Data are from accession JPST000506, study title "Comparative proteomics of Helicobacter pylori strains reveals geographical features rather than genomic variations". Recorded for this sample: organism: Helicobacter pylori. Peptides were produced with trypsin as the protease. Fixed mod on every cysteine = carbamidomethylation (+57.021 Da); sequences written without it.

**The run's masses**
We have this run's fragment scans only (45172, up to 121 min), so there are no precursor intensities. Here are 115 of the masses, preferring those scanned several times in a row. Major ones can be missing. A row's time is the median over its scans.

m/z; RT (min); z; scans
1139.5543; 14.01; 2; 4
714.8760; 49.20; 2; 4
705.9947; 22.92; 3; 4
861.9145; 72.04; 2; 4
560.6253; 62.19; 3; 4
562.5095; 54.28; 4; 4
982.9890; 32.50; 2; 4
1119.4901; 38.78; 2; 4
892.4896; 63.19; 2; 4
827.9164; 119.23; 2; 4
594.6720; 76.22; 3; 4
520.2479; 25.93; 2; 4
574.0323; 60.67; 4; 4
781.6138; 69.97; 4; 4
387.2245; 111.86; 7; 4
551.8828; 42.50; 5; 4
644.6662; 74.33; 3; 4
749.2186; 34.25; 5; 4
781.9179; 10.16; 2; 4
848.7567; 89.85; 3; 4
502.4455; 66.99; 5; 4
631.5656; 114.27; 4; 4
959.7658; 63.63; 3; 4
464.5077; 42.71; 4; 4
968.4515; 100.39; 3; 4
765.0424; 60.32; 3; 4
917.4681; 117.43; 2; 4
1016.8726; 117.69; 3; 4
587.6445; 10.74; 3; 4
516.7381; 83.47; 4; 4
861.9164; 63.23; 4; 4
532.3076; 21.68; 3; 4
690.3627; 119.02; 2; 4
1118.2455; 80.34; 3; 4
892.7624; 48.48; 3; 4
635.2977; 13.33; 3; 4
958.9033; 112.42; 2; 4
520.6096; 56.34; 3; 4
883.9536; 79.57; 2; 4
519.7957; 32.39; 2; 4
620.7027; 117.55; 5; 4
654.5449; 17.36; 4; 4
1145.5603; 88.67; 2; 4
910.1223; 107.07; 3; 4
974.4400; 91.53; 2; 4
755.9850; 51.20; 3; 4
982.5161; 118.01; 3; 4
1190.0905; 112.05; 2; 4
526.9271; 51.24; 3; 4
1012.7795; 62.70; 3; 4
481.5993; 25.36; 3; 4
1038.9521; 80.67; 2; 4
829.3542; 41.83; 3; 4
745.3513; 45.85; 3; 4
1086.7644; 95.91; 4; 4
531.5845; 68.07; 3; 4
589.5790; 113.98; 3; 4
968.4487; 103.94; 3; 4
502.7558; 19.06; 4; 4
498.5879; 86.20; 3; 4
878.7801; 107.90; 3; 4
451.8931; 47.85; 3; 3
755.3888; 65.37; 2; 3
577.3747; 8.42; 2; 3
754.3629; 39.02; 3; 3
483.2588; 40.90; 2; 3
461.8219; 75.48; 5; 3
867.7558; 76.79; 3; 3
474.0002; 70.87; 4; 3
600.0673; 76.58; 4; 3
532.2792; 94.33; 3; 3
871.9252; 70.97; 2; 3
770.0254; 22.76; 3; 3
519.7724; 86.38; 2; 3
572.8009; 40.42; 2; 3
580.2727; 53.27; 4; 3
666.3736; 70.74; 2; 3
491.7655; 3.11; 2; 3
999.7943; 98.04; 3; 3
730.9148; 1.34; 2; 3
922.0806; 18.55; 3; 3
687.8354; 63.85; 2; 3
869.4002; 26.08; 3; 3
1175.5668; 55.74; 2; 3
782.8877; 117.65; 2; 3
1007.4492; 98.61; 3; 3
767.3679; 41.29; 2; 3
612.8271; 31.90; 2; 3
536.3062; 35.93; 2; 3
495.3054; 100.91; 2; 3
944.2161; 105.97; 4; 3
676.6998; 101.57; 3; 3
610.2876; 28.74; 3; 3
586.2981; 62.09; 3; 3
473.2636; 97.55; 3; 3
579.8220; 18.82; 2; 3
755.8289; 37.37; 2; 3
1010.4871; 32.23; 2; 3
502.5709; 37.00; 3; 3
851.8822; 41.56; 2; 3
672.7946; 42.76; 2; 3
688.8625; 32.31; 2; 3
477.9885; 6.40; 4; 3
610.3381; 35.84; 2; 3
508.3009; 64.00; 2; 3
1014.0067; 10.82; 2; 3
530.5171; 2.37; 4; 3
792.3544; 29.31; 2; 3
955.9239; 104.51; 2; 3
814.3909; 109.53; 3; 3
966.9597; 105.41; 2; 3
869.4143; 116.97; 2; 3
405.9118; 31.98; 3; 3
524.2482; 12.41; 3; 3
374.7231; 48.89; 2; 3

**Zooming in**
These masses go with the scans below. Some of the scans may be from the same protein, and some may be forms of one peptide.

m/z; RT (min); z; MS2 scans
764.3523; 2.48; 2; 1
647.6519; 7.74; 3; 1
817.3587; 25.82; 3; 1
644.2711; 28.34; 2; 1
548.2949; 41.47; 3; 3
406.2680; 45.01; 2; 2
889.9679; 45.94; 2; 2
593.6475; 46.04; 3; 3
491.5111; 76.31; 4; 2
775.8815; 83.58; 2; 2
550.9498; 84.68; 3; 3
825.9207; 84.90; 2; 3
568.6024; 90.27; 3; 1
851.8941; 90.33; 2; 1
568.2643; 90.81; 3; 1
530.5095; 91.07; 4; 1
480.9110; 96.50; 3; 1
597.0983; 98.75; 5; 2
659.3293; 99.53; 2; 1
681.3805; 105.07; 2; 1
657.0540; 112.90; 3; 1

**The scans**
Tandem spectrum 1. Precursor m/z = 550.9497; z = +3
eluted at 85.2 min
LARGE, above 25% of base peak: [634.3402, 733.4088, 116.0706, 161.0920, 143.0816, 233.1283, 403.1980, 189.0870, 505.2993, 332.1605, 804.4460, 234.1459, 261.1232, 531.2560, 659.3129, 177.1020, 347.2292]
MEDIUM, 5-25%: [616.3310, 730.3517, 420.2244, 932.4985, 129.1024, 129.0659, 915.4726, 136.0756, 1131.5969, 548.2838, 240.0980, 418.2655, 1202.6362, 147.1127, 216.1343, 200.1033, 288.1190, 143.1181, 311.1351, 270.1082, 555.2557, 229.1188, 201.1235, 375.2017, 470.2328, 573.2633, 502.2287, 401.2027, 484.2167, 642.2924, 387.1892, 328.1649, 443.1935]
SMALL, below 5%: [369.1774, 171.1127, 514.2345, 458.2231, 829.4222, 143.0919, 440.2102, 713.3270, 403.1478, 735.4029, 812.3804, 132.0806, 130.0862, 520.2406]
Interpretation: STPYAAQQAVESALSK (prob. 0.99)
Source protein: Small ribosomal subunit protein uS11 (rpsK, Q9ZJT3)
Marked peaks: 147.1127 (y1), 234.1459 (y2), 347.2292 (y3), 418.2655 (y4), 505.2993 (y5), 634.3402 (y6), 733.4088 (y7), 804.4460 (y8), 932.4985 (y9), 1131.5969 (y11), 1202.6362 (y12), 189.0870 (b2), 520.2406 (b5), 129.1024 (y1-H2O), 130.0862 (y1-NH3), 216.1343 (y2-H2O), 201.1235 (y4-NH3^2), 616.3310 (y6-H2O), 915.4726 (y9-NH3), 502.2287 (b5-H2O), 573.2633 (b6-H2O), 161.0920 (a2), 143.0816 (int. AA), 143.1181 (int. AV-CO), 171.1127 (int. AV), 200.1033 (int. AQ), 229.1188 (int. VE), 233.1283 (int. PY-CO), 261.1232 (int. PY), 270.1082 (int. ESA-H2O), 288.1190 (int. ESA), 332.1605 (int. PYA), 387.1892 (int. AVES), 401.2027 (int. ESAL), 403.1980 (int. PYAA), 531.2560 (int. PYAAQ), 659.3129 (int. PYAAQQ), 136.0756 (Y immonium)

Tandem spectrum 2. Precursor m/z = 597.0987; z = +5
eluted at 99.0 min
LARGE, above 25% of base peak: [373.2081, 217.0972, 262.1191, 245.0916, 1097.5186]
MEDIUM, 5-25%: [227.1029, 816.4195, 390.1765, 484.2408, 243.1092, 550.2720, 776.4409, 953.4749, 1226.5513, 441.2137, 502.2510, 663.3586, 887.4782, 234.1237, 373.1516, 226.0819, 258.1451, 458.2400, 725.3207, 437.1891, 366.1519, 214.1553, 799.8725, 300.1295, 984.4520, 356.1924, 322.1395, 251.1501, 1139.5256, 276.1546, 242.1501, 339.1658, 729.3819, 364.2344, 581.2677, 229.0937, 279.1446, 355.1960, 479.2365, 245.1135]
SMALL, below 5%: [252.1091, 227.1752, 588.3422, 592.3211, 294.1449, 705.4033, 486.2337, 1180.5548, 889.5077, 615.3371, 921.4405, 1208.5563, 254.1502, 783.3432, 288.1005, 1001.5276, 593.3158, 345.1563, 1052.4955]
Interpretation: none found

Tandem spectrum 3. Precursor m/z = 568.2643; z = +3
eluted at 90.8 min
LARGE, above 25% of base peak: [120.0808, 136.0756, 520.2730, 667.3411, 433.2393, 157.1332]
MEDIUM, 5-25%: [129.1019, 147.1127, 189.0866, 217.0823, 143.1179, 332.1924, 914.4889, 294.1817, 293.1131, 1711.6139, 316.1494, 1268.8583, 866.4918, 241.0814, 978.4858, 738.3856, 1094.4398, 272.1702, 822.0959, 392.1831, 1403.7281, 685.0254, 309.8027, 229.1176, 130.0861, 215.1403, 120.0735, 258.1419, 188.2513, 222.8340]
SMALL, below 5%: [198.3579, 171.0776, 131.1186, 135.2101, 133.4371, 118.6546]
Interpretation: SEVYEVEEAFSTGQK (prob. 0.99)
Source protein: Adenylosuccinate lyase (purB, P56468)
Marked peaks: 147.1127 (y1), 332.1924 (y3), 433.2393 (y4), 520.2730 (y5), 667.3411 (y6), 738.3856 (y7), 217.0823 (b2), 316.1494 (b3), 129.1019 (y1-H2O), 130.0861 (y1-NH3), 258.1419 (y2-NH3), 189.0866 (a2), 229.1176 (int. EV), 293.1131 (int. YE), 392.1831 (int. EVY), 120.0808 (F immonium), 136.0756 (Y immonium)

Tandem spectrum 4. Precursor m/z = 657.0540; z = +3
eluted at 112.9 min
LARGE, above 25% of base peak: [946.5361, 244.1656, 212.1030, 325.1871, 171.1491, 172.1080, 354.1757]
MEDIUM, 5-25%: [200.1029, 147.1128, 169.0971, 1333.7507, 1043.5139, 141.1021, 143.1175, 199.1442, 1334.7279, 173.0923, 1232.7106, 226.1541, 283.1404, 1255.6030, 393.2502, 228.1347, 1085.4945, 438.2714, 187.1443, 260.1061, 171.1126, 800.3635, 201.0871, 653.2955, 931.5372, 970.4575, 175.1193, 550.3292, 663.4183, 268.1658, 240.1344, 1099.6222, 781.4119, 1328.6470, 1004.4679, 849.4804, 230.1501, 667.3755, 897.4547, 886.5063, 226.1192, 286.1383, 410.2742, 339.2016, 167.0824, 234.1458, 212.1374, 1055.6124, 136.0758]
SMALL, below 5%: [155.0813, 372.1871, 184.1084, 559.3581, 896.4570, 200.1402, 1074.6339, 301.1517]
Interpretation: VVPNLITGTKPGELYVIR (prob. 0.99)
Source protein: Carbonic anhydrase (BB451_00385, A0AB73RQD8)
Marked peaks: 175.1193 (y1), 550.3292 (y4), 663.4183 (y5), 849.4804 (y7), 946.5361 (y8), 1074.6339 (y9), 1232.7106 (y11), 1333.7507 (y12), 667.3755 (y12^2), 199.1442 (b2), 171.1491 (a2), 325.1871 (int. PNL), 438.2714 (int. PNLI), 136.0758 (Y immonium)

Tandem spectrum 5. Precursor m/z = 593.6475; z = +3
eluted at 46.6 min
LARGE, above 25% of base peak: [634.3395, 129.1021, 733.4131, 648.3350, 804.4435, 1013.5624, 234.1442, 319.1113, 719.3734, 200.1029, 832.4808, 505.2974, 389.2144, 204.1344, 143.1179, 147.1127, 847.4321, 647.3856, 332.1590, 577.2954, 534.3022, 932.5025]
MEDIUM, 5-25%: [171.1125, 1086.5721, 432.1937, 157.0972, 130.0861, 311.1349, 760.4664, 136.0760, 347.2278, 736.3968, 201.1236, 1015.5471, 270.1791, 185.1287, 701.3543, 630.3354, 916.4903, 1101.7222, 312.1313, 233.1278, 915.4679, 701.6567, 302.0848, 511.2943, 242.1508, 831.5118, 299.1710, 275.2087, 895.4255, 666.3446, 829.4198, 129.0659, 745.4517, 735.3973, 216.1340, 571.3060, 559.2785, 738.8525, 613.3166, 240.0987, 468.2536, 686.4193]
Compared with scan 1, this peptide measures about 128.09 Da heavier. Shared peaks include that scan's y1, y2, y3, y5, y6, y7, y8 and y9. Moved by the same mass: that scan's b5 to 648.3350 (b6 here).
Interpretation: KSTPYAAQQAVESALSK (prob. 0.99)
Source protein: Small ribosomal subunit protein uS11 (rpsK, Q9ZJT3)
Marked peaks: 147.1127 (y1), 234.1442 (y2), 347.2278 (y3), 505.2974 (y5), 634.3395 (y6), 733.4131 (y7), 804.4435 (y8), 932.5025 (y9), 216.1340 (b2), 577.2954 (b5), 648.3350 (b6), 719.3734 (b7), 847.4321 (b8), 129.1021 (y1-H2O), 130.0861 (y1-NH3), 201.1236 (y4-NH3^2), 299.1710 (b3-H2O), 701.3543 (b7-H2O), 829.4198 (b8-H2O), 143.1179 (int. AV-CO), 171.1125 (int. AV), 185.1287 (int. AL), 200.1029 (int. AQ), 332.1590 (int. PYA), 136.0760 (Y immonium)

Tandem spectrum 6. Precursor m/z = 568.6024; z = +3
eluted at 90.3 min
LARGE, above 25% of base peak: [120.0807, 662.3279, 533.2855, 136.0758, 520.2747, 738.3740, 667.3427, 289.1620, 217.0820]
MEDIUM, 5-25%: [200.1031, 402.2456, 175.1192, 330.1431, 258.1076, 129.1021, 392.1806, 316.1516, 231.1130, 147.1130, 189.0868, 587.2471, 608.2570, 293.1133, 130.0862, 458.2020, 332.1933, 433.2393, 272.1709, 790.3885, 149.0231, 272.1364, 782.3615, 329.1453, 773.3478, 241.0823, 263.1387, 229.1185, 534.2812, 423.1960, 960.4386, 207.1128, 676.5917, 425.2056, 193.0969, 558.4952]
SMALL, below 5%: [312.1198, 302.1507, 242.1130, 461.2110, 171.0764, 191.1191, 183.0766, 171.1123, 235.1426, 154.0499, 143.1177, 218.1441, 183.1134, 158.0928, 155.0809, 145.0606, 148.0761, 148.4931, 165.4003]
Interpretation: SEVYEVEEAFSTGQK isolated at M+1 (prob. 0.99)
Source protein: Adenylosuccinate lyase (purB, P56468)
Marked peaks: 147.1130 (y1), 332.1933 (y3), 433.2393 (y4), 520.2747 (y5), 667.3427 (y6), 738.3740 (y7), 217.0820 (b2), 316.1516 (b3), 608.2570 (b5), 129.1021 (y1-H2O), 130.0862 (y1-NH3), 425.2056 (y8-H2O^2), 189.0868 (a2), 229.1185 (int. EV), 235.1426 (int. VY-CO), 263.1387 (int. VY), 293.1133 (int. YE), 392.1806 (int. EVY), 120.0807 (F immonium), 136.0758 (Y immonium)

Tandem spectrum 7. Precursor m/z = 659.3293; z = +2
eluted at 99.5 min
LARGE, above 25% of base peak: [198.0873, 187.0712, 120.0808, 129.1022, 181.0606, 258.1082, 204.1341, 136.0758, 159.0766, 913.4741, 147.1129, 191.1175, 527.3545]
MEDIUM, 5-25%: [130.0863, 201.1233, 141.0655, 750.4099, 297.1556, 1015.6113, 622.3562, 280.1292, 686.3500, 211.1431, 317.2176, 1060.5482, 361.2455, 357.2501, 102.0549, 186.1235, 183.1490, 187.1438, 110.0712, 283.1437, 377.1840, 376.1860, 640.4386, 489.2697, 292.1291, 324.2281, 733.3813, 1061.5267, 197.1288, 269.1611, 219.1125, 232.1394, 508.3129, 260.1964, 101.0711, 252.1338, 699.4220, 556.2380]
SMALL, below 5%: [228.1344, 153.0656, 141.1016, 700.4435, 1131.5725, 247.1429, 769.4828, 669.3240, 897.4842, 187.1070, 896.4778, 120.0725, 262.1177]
Interpretation: GEAFYQNFTLK (prob. 0.99)
Source protein: Lipoprotein (C2R72_00510, A0A2T6VYE5)
Marked peaks: 147.1129 (y1), 260.1964 (y2), 361.2455 (y3), 508.3129 (y4), 622.3562 (y5), 750.4099 (y6), 913.4741 (y7), 1060.5482 (y8), 1131.5725 (y9), 187.0712 (b2), 258.1082 (b3), 129.1022 (y1-H2O), 130.0863 (y1-NH3), 733.3813 (y6-NH3), 159.0766 (a2), 191.1175 (int. AF-CO), 219.1125 (int. AF), 262.1177 (int. NF), 292.1291 (int. YQ), 101.0711 (Q immonium), 102.0549 (E immonium), 120.0808 (F immonium), 136.0758 (Y immonium)

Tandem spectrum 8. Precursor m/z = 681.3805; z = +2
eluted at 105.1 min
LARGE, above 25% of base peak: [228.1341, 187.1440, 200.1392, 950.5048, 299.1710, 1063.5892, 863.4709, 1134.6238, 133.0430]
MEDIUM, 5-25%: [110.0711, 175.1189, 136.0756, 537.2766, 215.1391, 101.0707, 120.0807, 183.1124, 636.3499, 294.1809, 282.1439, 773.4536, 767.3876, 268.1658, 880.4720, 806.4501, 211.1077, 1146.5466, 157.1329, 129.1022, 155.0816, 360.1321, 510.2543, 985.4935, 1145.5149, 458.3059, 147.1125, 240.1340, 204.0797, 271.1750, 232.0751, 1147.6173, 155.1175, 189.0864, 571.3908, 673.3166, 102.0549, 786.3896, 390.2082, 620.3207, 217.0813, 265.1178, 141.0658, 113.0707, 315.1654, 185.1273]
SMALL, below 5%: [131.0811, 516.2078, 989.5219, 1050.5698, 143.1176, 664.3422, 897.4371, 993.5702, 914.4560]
Interpretation: NLALSGGLVFSQR (prob. 0.99)
Source protein: Adenylosuccinate lyase (purB, P56468)
Marked peaks: 175.1189 (y1), 390.2082 (y3), 537.2766 (y4), 636.3499 (y5), 806.4501 (y7), 863.4709 (y8), 950.5048 (y9), 1063.5892 (y10), 1134.6238 (y11), 228.1341 (b2), 299.1710 (b3), 211.1077 (b2-NH3), 282.1439 (b3-NH3), 200.1392 (a2), 271.1750 (a3), 157.1329 (int. LA-CO), 185.1273 (int. LA), 315.1654 (int. LSGG), 101.0707 (Q immonium), 120.0807 (F immonium)

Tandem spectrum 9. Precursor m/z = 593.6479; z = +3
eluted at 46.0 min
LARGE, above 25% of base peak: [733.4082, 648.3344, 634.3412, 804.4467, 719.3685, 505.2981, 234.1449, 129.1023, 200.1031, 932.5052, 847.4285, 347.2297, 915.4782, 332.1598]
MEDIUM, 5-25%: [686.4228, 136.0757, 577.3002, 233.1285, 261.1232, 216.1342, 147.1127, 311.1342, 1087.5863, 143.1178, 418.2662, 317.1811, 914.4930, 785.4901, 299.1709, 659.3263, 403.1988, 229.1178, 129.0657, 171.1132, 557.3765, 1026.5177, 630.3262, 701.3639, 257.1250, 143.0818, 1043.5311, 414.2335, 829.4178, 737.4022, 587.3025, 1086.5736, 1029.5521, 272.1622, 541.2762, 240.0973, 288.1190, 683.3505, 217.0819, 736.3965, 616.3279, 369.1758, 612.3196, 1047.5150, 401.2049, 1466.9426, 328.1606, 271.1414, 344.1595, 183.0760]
Same precursor as scan 5. The peaks in common include that scan's y1, y2, y3, y5, y6, y7, y8 and y9.
Interpretation: KSTPYAAQQAVESALSK (prob. 0.99)
Source protein: Small ribosomal subunit protein uS11 (rpsK, Q9ZJT3)
Marked peaks: 147.1127 (y1), 234.1449 (y2), 347.2297 (y3), 418.2662 (y4), 505.2981 (y5), 634.3412 (y6), 733.4082 (y7), 804.4467 (y8), 932.5052 (y9), 683.3505 (y13^2), 216.1342 (b2), 317.1811 (b3), 414.2335 (b4), 577.3002 (b5), 648.3344 (b6), 719.3685 (b7), 847.4285 (b8), 129.1023 (y1-H2O), 616.3279 (y6-H2O), 914.4930 (y9-H2O), 915.4782 (y9-NH3), 1043.5311 (y10-NH3), 299.1709 (b3-H2O), 630.3262 (b6-H2O), 701.3639 (b7-H2O), 829.4178 (b8-H2O), 143.0818 (int. AA), 143.1178 (int. AV-CO), 171.1132 (int. AV), 200.1031 (int. AQ), 217.0819 (int. ES), 229.1178 (int. VE), 233.1285 (int. PY-CO), 257.1250 (int. QQ), 261.1232 (int. PY), 271.1414 (int. AAQ), 272.1622 (int. SAL), 288.1190 (int. ESA), 328.1606 (int. AQQ), 332.1598 (int. PYA), 401.2049 (int. ESAL), 403.1988 (int. PYAA), 136.0757 (Y immonium)

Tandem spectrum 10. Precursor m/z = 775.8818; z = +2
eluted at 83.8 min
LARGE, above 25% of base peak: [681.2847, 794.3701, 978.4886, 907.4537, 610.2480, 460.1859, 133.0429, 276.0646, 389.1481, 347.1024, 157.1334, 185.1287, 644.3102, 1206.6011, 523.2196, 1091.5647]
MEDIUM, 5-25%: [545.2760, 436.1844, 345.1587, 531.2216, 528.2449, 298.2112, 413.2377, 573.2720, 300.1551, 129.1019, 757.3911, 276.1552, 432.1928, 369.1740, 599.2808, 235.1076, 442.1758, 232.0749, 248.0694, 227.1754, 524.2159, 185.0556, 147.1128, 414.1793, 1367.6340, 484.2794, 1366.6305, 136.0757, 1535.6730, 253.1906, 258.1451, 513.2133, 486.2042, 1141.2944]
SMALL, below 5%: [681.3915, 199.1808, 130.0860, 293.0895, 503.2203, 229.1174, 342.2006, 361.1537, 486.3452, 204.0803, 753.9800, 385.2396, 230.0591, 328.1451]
Interpretation: LACDLALLASSCEK (prob. 0.99)
Source protein: Adenylosuccinate lyase (purB, P56468)
Marked peaks: 147.1128 (y1), 276.1552 (y2), 436.1844 (y3), 523.2196 (y4), 610.2480 (y5), 681.2847 (y6), 794.3701 (y7), 907.4537 (y8), 978.4886 (y9), 1091.5647 (y10), 1206.6011 (y11), 1366.6305 (y12), 185.1287 (b2), 345.1587 (b3), 460.1859 (b4), 573.2720 (b5), 644.3102 (b6), 757.3911 (b7), 129.1019 (y1-H2O), 130.0860 (y1-NH3), 258.1451 (y2-H2O), 442.1758 (b4-H2O), 157.1334 (a2), 432.1928 (a4), 545.2760 (a5), 199.1808 (int. LL-CO), 204.0803 (int. AC-CO), 227.1754 (int. LL), 229.1174 (int. DL), 230.0591 (int. SC-H2O), 232.0749 (int. AC), 248.0694 (int. SC), 276.0646 (int. CD), 298.2112 (int. LAL), 300.1551 (int. DLA), 347.1024 (int. ACD), 389.1481 (int. CDL), 413.2377 (int. DLAL), 133.0429 (C(cam) immonium), 1367.6340 (y12+i)

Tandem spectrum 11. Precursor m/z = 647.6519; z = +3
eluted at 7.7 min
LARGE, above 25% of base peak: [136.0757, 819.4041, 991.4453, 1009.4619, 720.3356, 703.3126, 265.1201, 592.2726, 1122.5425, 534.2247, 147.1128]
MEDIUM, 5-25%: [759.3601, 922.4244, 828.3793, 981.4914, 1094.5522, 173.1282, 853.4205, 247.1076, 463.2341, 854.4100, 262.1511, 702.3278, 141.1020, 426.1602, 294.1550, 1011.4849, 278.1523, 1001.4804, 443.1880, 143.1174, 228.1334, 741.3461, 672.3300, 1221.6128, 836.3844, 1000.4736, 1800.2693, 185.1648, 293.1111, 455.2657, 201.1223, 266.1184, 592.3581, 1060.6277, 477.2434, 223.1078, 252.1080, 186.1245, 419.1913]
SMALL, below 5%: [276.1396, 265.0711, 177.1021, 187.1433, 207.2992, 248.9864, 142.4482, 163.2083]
Interpretation: GLSREESYSIVQENAMK (prob. 0.99)
Source protein: Adenylosuccinate lyase (purB, P56468)
Marked peaks: 147.1128 (y1), 278.1523 (y2), 463.2341 (y4), 592.2726 (y5), 720.3356 (y6), 819.4041 (y7), 672.3300 (b6), 759.3601 (b7), 922.4244 (b8), 1009.4619 (b9), 1122.5425 (b10), 1221.6128 (b11), 702.3278 (y6-H2O), 703.3126 (y6-NH3), 741.3461 (b7-H2O), 991.4453 (b9-H2O), 143.1174 (a2), 1094.5522 (a10), 173.1282 (int. LS-CO), 201.1223 (int. LS), 228.1334 (int. VQ), 443.1880 (int. QENA), 136.0757 (Y immonium)

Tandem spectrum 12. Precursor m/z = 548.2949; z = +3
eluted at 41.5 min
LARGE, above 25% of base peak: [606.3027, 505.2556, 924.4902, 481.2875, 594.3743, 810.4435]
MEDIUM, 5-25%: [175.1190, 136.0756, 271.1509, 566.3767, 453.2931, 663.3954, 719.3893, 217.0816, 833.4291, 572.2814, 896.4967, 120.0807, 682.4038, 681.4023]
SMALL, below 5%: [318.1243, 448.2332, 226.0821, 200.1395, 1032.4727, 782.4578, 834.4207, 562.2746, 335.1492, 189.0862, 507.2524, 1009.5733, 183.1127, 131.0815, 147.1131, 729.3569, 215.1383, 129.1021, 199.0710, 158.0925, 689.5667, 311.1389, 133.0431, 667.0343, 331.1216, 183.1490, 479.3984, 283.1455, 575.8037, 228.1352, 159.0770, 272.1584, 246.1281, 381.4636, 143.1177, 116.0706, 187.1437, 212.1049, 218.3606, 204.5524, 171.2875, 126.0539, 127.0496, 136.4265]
Interpretation: RNPILSENITGLCR (prob. 0.99)
Source protein: Adenylosuccinate lyase (purB, P56468)
Marked peaks: 175.1190 (y1), 335.1492 (y2), 448.2332 (y3), 505.2556 (y4), 606.3027 (y5), 719.3893 (y6), 833.4291 (y7), 271.1509 (b2), 481.2875 (b4), 594.3743 (b5), 681.4023 (b6), 810.4435 (b7), 924.4902 (b8), 158.0925 (y1-NH3), 318.1243 (y2-NH3), 1032.4727 (y9-NH3), 663.3954 (b6-H2O), 453.2931 (a4), 566.3767 (a5), 896.4967 (a8), 131.0815 (int. TG-CO), 159.0770 (int. TG), 187.1437 (int. IT-CO), 189.0862 (int. SE-CO), 199.0710 (int. SE-H2O), 200.1395 (int. NI-CO), 212.1049 (int. NP), 215.1383 (int. IT), 217.0816 (int. SE), 228.1352 (int. NI), 272.1584 (int. ITG), 331.1216 (int. SEN), 133.0431 (C(cam) immonium)

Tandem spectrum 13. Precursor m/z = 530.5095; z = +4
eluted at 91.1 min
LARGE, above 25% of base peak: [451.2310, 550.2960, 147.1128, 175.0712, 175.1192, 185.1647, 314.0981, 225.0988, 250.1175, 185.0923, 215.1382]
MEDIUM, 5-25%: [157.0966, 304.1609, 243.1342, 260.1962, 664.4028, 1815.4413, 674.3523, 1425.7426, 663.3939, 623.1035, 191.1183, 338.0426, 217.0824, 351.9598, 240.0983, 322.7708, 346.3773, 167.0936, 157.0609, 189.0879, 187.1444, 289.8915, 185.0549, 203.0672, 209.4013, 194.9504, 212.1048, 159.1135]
Interpretation: no confident match

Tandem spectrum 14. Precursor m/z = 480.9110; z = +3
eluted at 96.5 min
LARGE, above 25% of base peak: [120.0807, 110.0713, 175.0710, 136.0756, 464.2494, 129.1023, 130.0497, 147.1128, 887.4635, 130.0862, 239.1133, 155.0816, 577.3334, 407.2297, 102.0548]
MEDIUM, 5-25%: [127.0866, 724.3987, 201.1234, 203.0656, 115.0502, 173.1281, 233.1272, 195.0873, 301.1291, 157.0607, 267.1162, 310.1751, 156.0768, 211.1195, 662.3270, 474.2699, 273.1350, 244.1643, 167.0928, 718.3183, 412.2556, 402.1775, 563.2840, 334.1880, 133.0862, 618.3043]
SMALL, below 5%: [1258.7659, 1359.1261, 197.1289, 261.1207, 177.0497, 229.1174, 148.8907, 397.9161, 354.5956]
Interpretation: DSLTHYFIGPYK (prob. 0.99)
Source protein: a variant or close relative of SPOR domain-containing protein (F7218_05845, A0A7K1P0Z3)
Marked peaks: 147.1128 (y1), 310.1751 (y2), 407.2297 (y3), 464.2494 (y4), 577.3334 (y5), 724.3987 (y6), 887.4635 (y7), 563.2840 (y9^2), 203.0656 (b2), 129.1023 (y1-H2O), 130.0862 (y1-NH3), 175.0710 (a2), 127.0866 (int. GP-CO), 155.0816 (int. GP), 173.1281 (int. SL-CO), 201.1234 (int. SL), 211.1195 (int. TH-CO), 233.1272 (int. PY-CO), 239.1133 (int. TH), 261.1207 (int. PY), 273.1350 (int. HY-CO), 301.1291 (int. HY), 402.1775 (int. THY), 110.0713 (H immonium), 120.0807 (F immonium), 136.0756 (Y immonium)

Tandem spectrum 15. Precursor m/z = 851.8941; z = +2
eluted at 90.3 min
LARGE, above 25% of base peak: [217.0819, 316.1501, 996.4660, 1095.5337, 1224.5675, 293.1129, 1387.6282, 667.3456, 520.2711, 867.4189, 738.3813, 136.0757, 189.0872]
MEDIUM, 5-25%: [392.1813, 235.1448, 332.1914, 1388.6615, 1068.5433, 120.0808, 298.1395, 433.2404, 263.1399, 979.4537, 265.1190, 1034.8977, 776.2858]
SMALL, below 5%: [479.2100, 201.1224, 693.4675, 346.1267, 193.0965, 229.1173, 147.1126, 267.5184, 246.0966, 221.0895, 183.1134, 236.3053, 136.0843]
The same neutral mass as scan 3, at another charge and at about the same time. Shared peaks include scan 3's b2, b3, y1, y3, y4, y5, y6 and y7.
Interpretation: SEVYEVEEAFSTGQK (prob. 0.99)
Source protein: Adenylosuccinate lyase (purB, P56468)
Marked peaks: 147.1126 (y1), 332.1914 (y3), 433.2404 (y4), 520.2711 (y5), 667.3456 (y6), 738.3813 (y7), 867.4189 (y8), 996.4660 (y9), 1095.5337 (y10), 1224.5675 (y11), 1387.6282 (y12), 217.0819 (b2), 316.1501 (b3), 479.2100 (b4), 979.4537 (y9-NH3), 298.1395 (b3-H2O), 189.0872 (a2), 201.1224 (int. EV-CO), 229.1173 (int. EV), 235.1448 (int. VY-CO), 263.1399 (int. VY), 265.1190 (int. YE-CO), 293.1129 (int. YE), 392.1813 (int. EVY), 120.0808 (F immonium), 136.0757 (Y immonium)

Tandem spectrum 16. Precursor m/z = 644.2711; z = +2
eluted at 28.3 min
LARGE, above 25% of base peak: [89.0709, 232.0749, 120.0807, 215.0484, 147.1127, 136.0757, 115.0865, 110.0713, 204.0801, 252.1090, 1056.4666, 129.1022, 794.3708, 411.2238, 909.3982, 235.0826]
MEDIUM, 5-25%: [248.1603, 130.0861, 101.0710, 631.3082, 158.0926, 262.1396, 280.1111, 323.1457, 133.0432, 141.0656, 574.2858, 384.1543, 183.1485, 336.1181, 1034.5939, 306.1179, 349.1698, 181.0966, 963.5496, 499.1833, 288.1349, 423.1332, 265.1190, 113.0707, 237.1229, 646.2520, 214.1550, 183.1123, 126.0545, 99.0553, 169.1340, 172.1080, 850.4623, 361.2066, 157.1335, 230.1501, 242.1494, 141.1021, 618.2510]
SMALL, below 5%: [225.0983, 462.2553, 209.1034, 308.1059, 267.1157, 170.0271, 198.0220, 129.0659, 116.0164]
Interpretation: ACFDYGYYTK (prob. 0.99)
Source protein: a variant or close relative of Adenylosuccinate lyase (purB, P56468)
Marked peaks: 147.1127 (y1), 248.1603 (y2), 411.2238 (y3), 574.2858 (y4), 631.3082 (y5), 794.3708 (y6), 909.3982 (y7), 1056.4666 (y8), 232.0749 (b2), 129.1022 (y1-H2O), 130.0861 (y1-NH3), 230.1501 (y2-H2O), 204.0801 (a2), 237.1229 (int. YT-CO), 265.1190 (int. YT), 280.1111 (int. CF-CO), 308.1059 (int. CF), 336.1181 (int. DYG), 384.1543 (int. YGY), 423.1332 (int. CFD), 499.1833 (int. DYGY), 120.0807 (F immonium), 133.0432 (C(cam) immonium), 136.0757 (Y immonium)
Probably co-isolated: NHAIFLQLSDK, charge 2, m/z 643.35; its peaks: 252.1090 (b2), 262.1396 (y2), 323.1457 (b3), 349.1698 (y3), 462.2553 (y4), 850.4623 (y7), 963.5496 (y8), 1034.5939 (y9)

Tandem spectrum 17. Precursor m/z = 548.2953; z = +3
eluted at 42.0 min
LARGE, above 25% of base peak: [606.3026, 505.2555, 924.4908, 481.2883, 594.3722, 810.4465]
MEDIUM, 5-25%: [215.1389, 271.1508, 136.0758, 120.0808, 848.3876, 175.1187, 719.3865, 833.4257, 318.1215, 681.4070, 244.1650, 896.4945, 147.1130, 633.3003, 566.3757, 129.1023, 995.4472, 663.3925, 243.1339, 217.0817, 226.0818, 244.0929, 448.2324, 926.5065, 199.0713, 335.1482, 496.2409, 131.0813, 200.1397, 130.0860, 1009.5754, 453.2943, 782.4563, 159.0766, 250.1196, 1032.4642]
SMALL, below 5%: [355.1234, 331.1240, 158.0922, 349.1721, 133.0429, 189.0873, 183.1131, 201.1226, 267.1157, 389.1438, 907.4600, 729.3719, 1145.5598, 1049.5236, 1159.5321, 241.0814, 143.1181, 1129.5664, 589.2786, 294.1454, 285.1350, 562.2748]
Same precursor as scan 12. Recurring here: that scan's b8, y1, y2, y3, y4, y5, y6 and y7.
Interpretation: RNPILSENITGLCR (prob. 0.99)
Source protein: Adenylosuccinate lyase (purB, P56468)
Marked peaks: 175.1187 (y1), 335.1482 (y2), 448.2324 (y3), 505.2555 (y4), 606.3026 (y5), 719.3865 (y6), 833.4257 (y7), 271.1508 (b2), 481.2883 (b4), 594.3722 (b5), 681.4070 (b6), 810.4465 (b7), 924.4908 (b8), 158.0922 (y1-NH3), 318.1215 (y2-NH3), 589.2786 (y5-NH3), 1145.5598 (y10-NH3), 663.3925 (b6-H2O), 907.4600 (b8-NH3), 453.2943 (a4), 566.3757 (a5), 782.4563 (a7), 896.4945 (a8), 131.0813 (int. TG-CO), 159.0766 (int. TG), 183.1131 (int. LS-H2O), 189.0873 (int. SE-CO), 199.0713 (int. SE-H2O), 201.1226 (int. LS), 215.1389 (int. IT), 217.0817 (int. SE), 226.0818 (int. EN-H2O), 244.0929 (int. EN), 331.1240 (int. SEN), 133.0429 (C(cam) immonium)

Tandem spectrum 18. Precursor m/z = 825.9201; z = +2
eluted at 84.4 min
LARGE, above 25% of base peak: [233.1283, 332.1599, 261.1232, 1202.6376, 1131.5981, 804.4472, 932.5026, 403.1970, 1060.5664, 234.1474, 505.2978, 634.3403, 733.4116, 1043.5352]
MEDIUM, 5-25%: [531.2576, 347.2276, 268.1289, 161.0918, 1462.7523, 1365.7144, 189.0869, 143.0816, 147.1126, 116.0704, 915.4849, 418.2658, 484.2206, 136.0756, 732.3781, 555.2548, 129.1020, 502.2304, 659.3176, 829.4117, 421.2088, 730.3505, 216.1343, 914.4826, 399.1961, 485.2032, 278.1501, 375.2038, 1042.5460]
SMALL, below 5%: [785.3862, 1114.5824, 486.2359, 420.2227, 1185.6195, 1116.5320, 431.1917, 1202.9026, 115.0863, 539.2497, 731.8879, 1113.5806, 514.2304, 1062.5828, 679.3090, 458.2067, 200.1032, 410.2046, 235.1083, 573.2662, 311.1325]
Same neutral mass as scan 1, in a different charge state. The peaks in common include scan 1's y4, y5, y6, y7, y8, y9, y11 and y12.
Interpretation: STPYAAQQAVESALSK (prob. 0.99)
Source protein: Small ribosomal subunit protein uS11 (rpsK, Q9ZJT3)
Marked peaks: 147.1126 (y1), 234.1474 (y2), 347.2276 (y3), 418.2658 (y4), 505.2978 (y5), 634.3403 (y6), 733.4116 (y7), 804.4472 (y8), 932.5026 (y9), 1060.5664 (y10), 1131.5981 (y11), 1202.6376 (y12), 1365.7144 (y13), 1462.7523 (y14), 731.8879 (y14^2), 189.0869 (b2), 129.1020 (y1-H2O), 216.1343 (y2-H2O), 915.4849 (y9-NH3), 1042.5460 (y10-H2O), 1043.5352 (y10-NH3), 1113.5806 (y11-H2O), 1114.5824 (y11-NH3), 1185.6195 (y12-NH3), 268.1289 (b3-H2O), 431.1917 (b4-H2O), 502.2304 (b5-H2O), 573.2662 (b6-H2O), 161.0918 (a2), 115.0863 (int. AA-CO), 143.0816 (int. AA), 200.1032 (int. AQ), 233.1283 (int. PY-CO), 235.1083 (int. YA), 261.1232 (int. PY), 332.1599 (int. PYA), 399.1961 (int. AAQQ), 403.1970 (int. PYAA), 531.2576 (int. PYAAQ), 659.3176 (int. PYAAQQ), 136.0756 (Y immonium)

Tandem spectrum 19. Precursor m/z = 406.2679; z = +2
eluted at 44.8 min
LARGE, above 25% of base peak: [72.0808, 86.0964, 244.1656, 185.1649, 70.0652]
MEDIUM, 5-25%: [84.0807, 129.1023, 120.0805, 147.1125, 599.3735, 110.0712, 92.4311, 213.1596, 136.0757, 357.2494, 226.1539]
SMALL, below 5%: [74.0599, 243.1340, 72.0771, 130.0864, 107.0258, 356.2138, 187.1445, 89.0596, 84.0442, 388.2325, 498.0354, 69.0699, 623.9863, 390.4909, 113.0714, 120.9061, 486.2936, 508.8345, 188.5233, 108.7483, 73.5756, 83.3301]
Interpretation: VLLELPK (prob. 0.90)
Source protein: Adenylosuccinate lyase (purB, P56468)
Marked peaks: 147.1125 (y1), 244.1656 (y2), 357.2494 (y3), 486.2936 (y4), 599.3735 (y5), 213.1596 (b2), 129.1023 (y1-H2O), 130.0864 (y1-NH3), 226.1539 (y2-H2O), 185.1649 (a2), 243.1340 (int. LE), 70.0652 (P immonium), 72.0808 (V immonium), 84.0442 (E-H2O immonium), 84.0807 (K-NH3 immonium), 86.0964 (L/I immonium)

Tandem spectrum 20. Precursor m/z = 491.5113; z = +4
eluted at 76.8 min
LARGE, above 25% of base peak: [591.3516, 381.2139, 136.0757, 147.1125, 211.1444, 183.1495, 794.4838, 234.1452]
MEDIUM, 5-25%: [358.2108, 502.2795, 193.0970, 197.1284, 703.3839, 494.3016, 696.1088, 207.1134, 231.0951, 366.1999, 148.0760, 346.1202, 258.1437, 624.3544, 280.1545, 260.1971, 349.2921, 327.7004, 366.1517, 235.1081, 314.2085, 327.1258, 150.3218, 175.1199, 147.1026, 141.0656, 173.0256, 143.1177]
Interpretation: no peptide assigned

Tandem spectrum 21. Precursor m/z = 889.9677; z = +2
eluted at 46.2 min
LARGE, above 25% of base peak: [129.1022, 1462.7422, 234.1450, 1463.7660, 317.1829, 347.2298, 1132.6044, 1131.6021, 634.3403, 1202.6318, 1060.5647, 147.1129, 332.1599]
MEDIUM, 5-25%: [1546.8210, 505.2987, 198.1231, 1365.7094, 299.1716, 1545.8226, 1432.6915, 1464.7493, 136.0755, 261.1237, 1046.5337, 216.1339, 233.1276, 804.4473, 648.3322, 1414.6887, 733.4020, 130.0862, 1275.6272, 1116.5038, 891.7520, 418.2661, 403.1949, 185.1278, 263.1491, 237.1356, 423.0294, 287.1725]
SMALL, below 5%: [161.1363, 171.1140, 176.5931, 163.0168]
Same neutral mass as scan 5, in a different charge state and at about the same time. Shared peaks include that scan's b6, y1, y2, y3, y5, y6, y7 and y8.
Interpretation: KSTPYAAQQAVESALSK (prob. 0.99)
Source protein: Small ribosomal subunit protein uS11 (rpsK, Q9ZJT3)
Marked peaks: 147.1129 (y1), 234.1450 (y2), 347.2298 (y3), 418.2661 (y4), 505.2987 (y5), 634.3403 (y6), 733.4020 (y7), 804.4473 (y8), 1060.5647 (y10), 1131.6021 (y11), 1202.6318 (y12), 1365.7094 (y13), 1462.7422 (y14), 216.1339 (b2), 317.1829 (b3), 648.3322 (b6), 1046.5337 (b10), 1432.6915 (b14), 129.1022 (y1-H2O), 130.0862 (y1-NH3), 198.1231 (b2-H2O), 299.1716 (b3-H2O), 1414.6887 (b14-H2O), 171.1140 (int. AV), 185.1278 (int. AL), 233.1276 (int. PY-CO), 261.1237 (int. PY), 332.1599 (int. PYA), 403.1949 (int. PYAA), 136.0755 (Y immonium), 1132.6044 (y11+i)

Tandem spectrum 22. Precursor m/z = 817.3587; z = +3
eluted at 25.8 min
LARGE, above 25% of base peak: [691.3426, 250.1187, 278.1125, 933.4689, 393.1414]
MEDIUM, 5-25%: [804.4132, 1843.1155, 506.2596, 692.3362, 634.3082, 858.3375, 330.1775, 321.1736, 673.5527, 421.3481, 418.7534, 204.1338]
Interpretation: NYDYICDKGECVEIGGAANSSK (prob. 0.90)
Source protein: UDP-N-acetylenolpyruvoylglucosamine reductase (murB, A0ABD7CEN1)
Marked peaks: 321.1736 (y3), 506.2596 (y5), 634.3082 (y7), 691.3426 (y8), 804.4132 (y9), 933.4689 (y10), 278.1125 (b2), 393.1414 (b3), 250.1187 (a2)

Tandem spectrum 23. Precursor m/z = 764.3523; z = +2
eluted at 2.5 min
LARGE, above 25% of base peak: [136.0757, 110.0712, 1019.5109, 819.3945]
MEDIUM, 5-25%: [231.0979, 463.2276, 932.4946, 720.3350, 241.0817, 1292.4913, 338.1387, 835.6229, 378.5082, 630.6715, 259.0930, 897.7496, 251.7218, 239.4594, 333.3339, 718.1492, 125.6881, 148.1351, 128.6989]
Compared with scan 11, this peptide measures about 413.24 Da lighter. Recurring here: that scan's y4, y6 and y7. Moved by the same mass: scan 11's b6 to 259.0930 (b2 here).
Interpretation: EESYSIVQENAMK (prob. 0.99)
Source protein: Adenylosuccinate lyase (purB, P56468)
Marked peaks: 463.2276 (y4), 720.3350 (y6), 819.3945 (y7), 932.4946 (y8), 1019.5109 (y9), 259.0930 (b2), 241.0817 (b2-H2O), 231.0979 (a2), 136.0757 (Y immonium)

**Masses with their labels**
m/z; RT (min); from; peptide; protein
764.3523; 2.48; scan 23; EESYSIVQENAMK; purB
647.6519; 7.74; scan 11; GLSREESYSIVQENAMK; purB
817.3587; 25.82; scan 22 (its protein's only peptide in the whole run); NYDYICDKGECVEIGGAANSSK; murB (rests on one peptide)
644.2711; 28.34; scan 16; ACFDYGYYTK; a variant or close relative of purB
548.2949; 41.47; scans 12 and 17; RNPILSENITGLCR; purB
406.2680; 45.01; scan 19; VLLELPK; purB
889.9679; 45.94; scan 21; KSTPYAAQQAVESALSK; rpsK
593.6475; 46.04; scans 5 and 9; KSTPYAAQQAVESALSK; rpsK
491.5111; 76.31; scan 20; unknown; -
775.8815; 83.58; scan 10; LACDLALLASSCEK; purB
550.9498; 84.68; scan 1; STPYAAQQAVESALSK; rpsK
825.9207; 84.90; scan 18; STPYAAQQAVESALSK; rpsK
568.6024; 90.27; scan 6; SEVYEVEEAFSTGQK isolated at M+1; purB
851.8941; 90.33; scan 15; SEVYEVEEAFSTGQK; purB
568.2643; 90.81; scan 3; SEVYEVEEAFSTGQK; purB
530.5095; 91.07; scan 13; unknown; -
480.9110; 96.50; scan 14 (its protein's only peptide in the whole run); DSLTHYFIGPYK; a variant or close relative of SPOR domain-containing protein (A0A7K1P0Z3) (rests on one peptide)
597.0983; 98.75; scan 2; unknown; -
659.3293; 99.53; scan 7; GEAFYQNFTLK; Lipoprotein (A0A2T6VYE5)
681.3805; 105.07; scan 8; NLALSGGLVFSQR; purB
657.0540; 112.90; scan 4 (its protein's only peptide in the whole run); VVPNLITGTKPGELYVIR; Carbonic anhydrase (A0AB73RQD8) (rests on one peptide)

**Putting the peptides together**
- Scans 1, 5, 9, 18 and 21: 2 peptides of Small ribosomal subunit protein uS11 (rpsK, Q9ZJT3). These scans cover residues 58-74 of its 131 residues.
- Scans 3, 6, 8, 10, 11, 12, 15, 16, 17, 19 and 23: 8 peptides of Adenylosuccinate lyase (purB, P56468) or of its close relatives.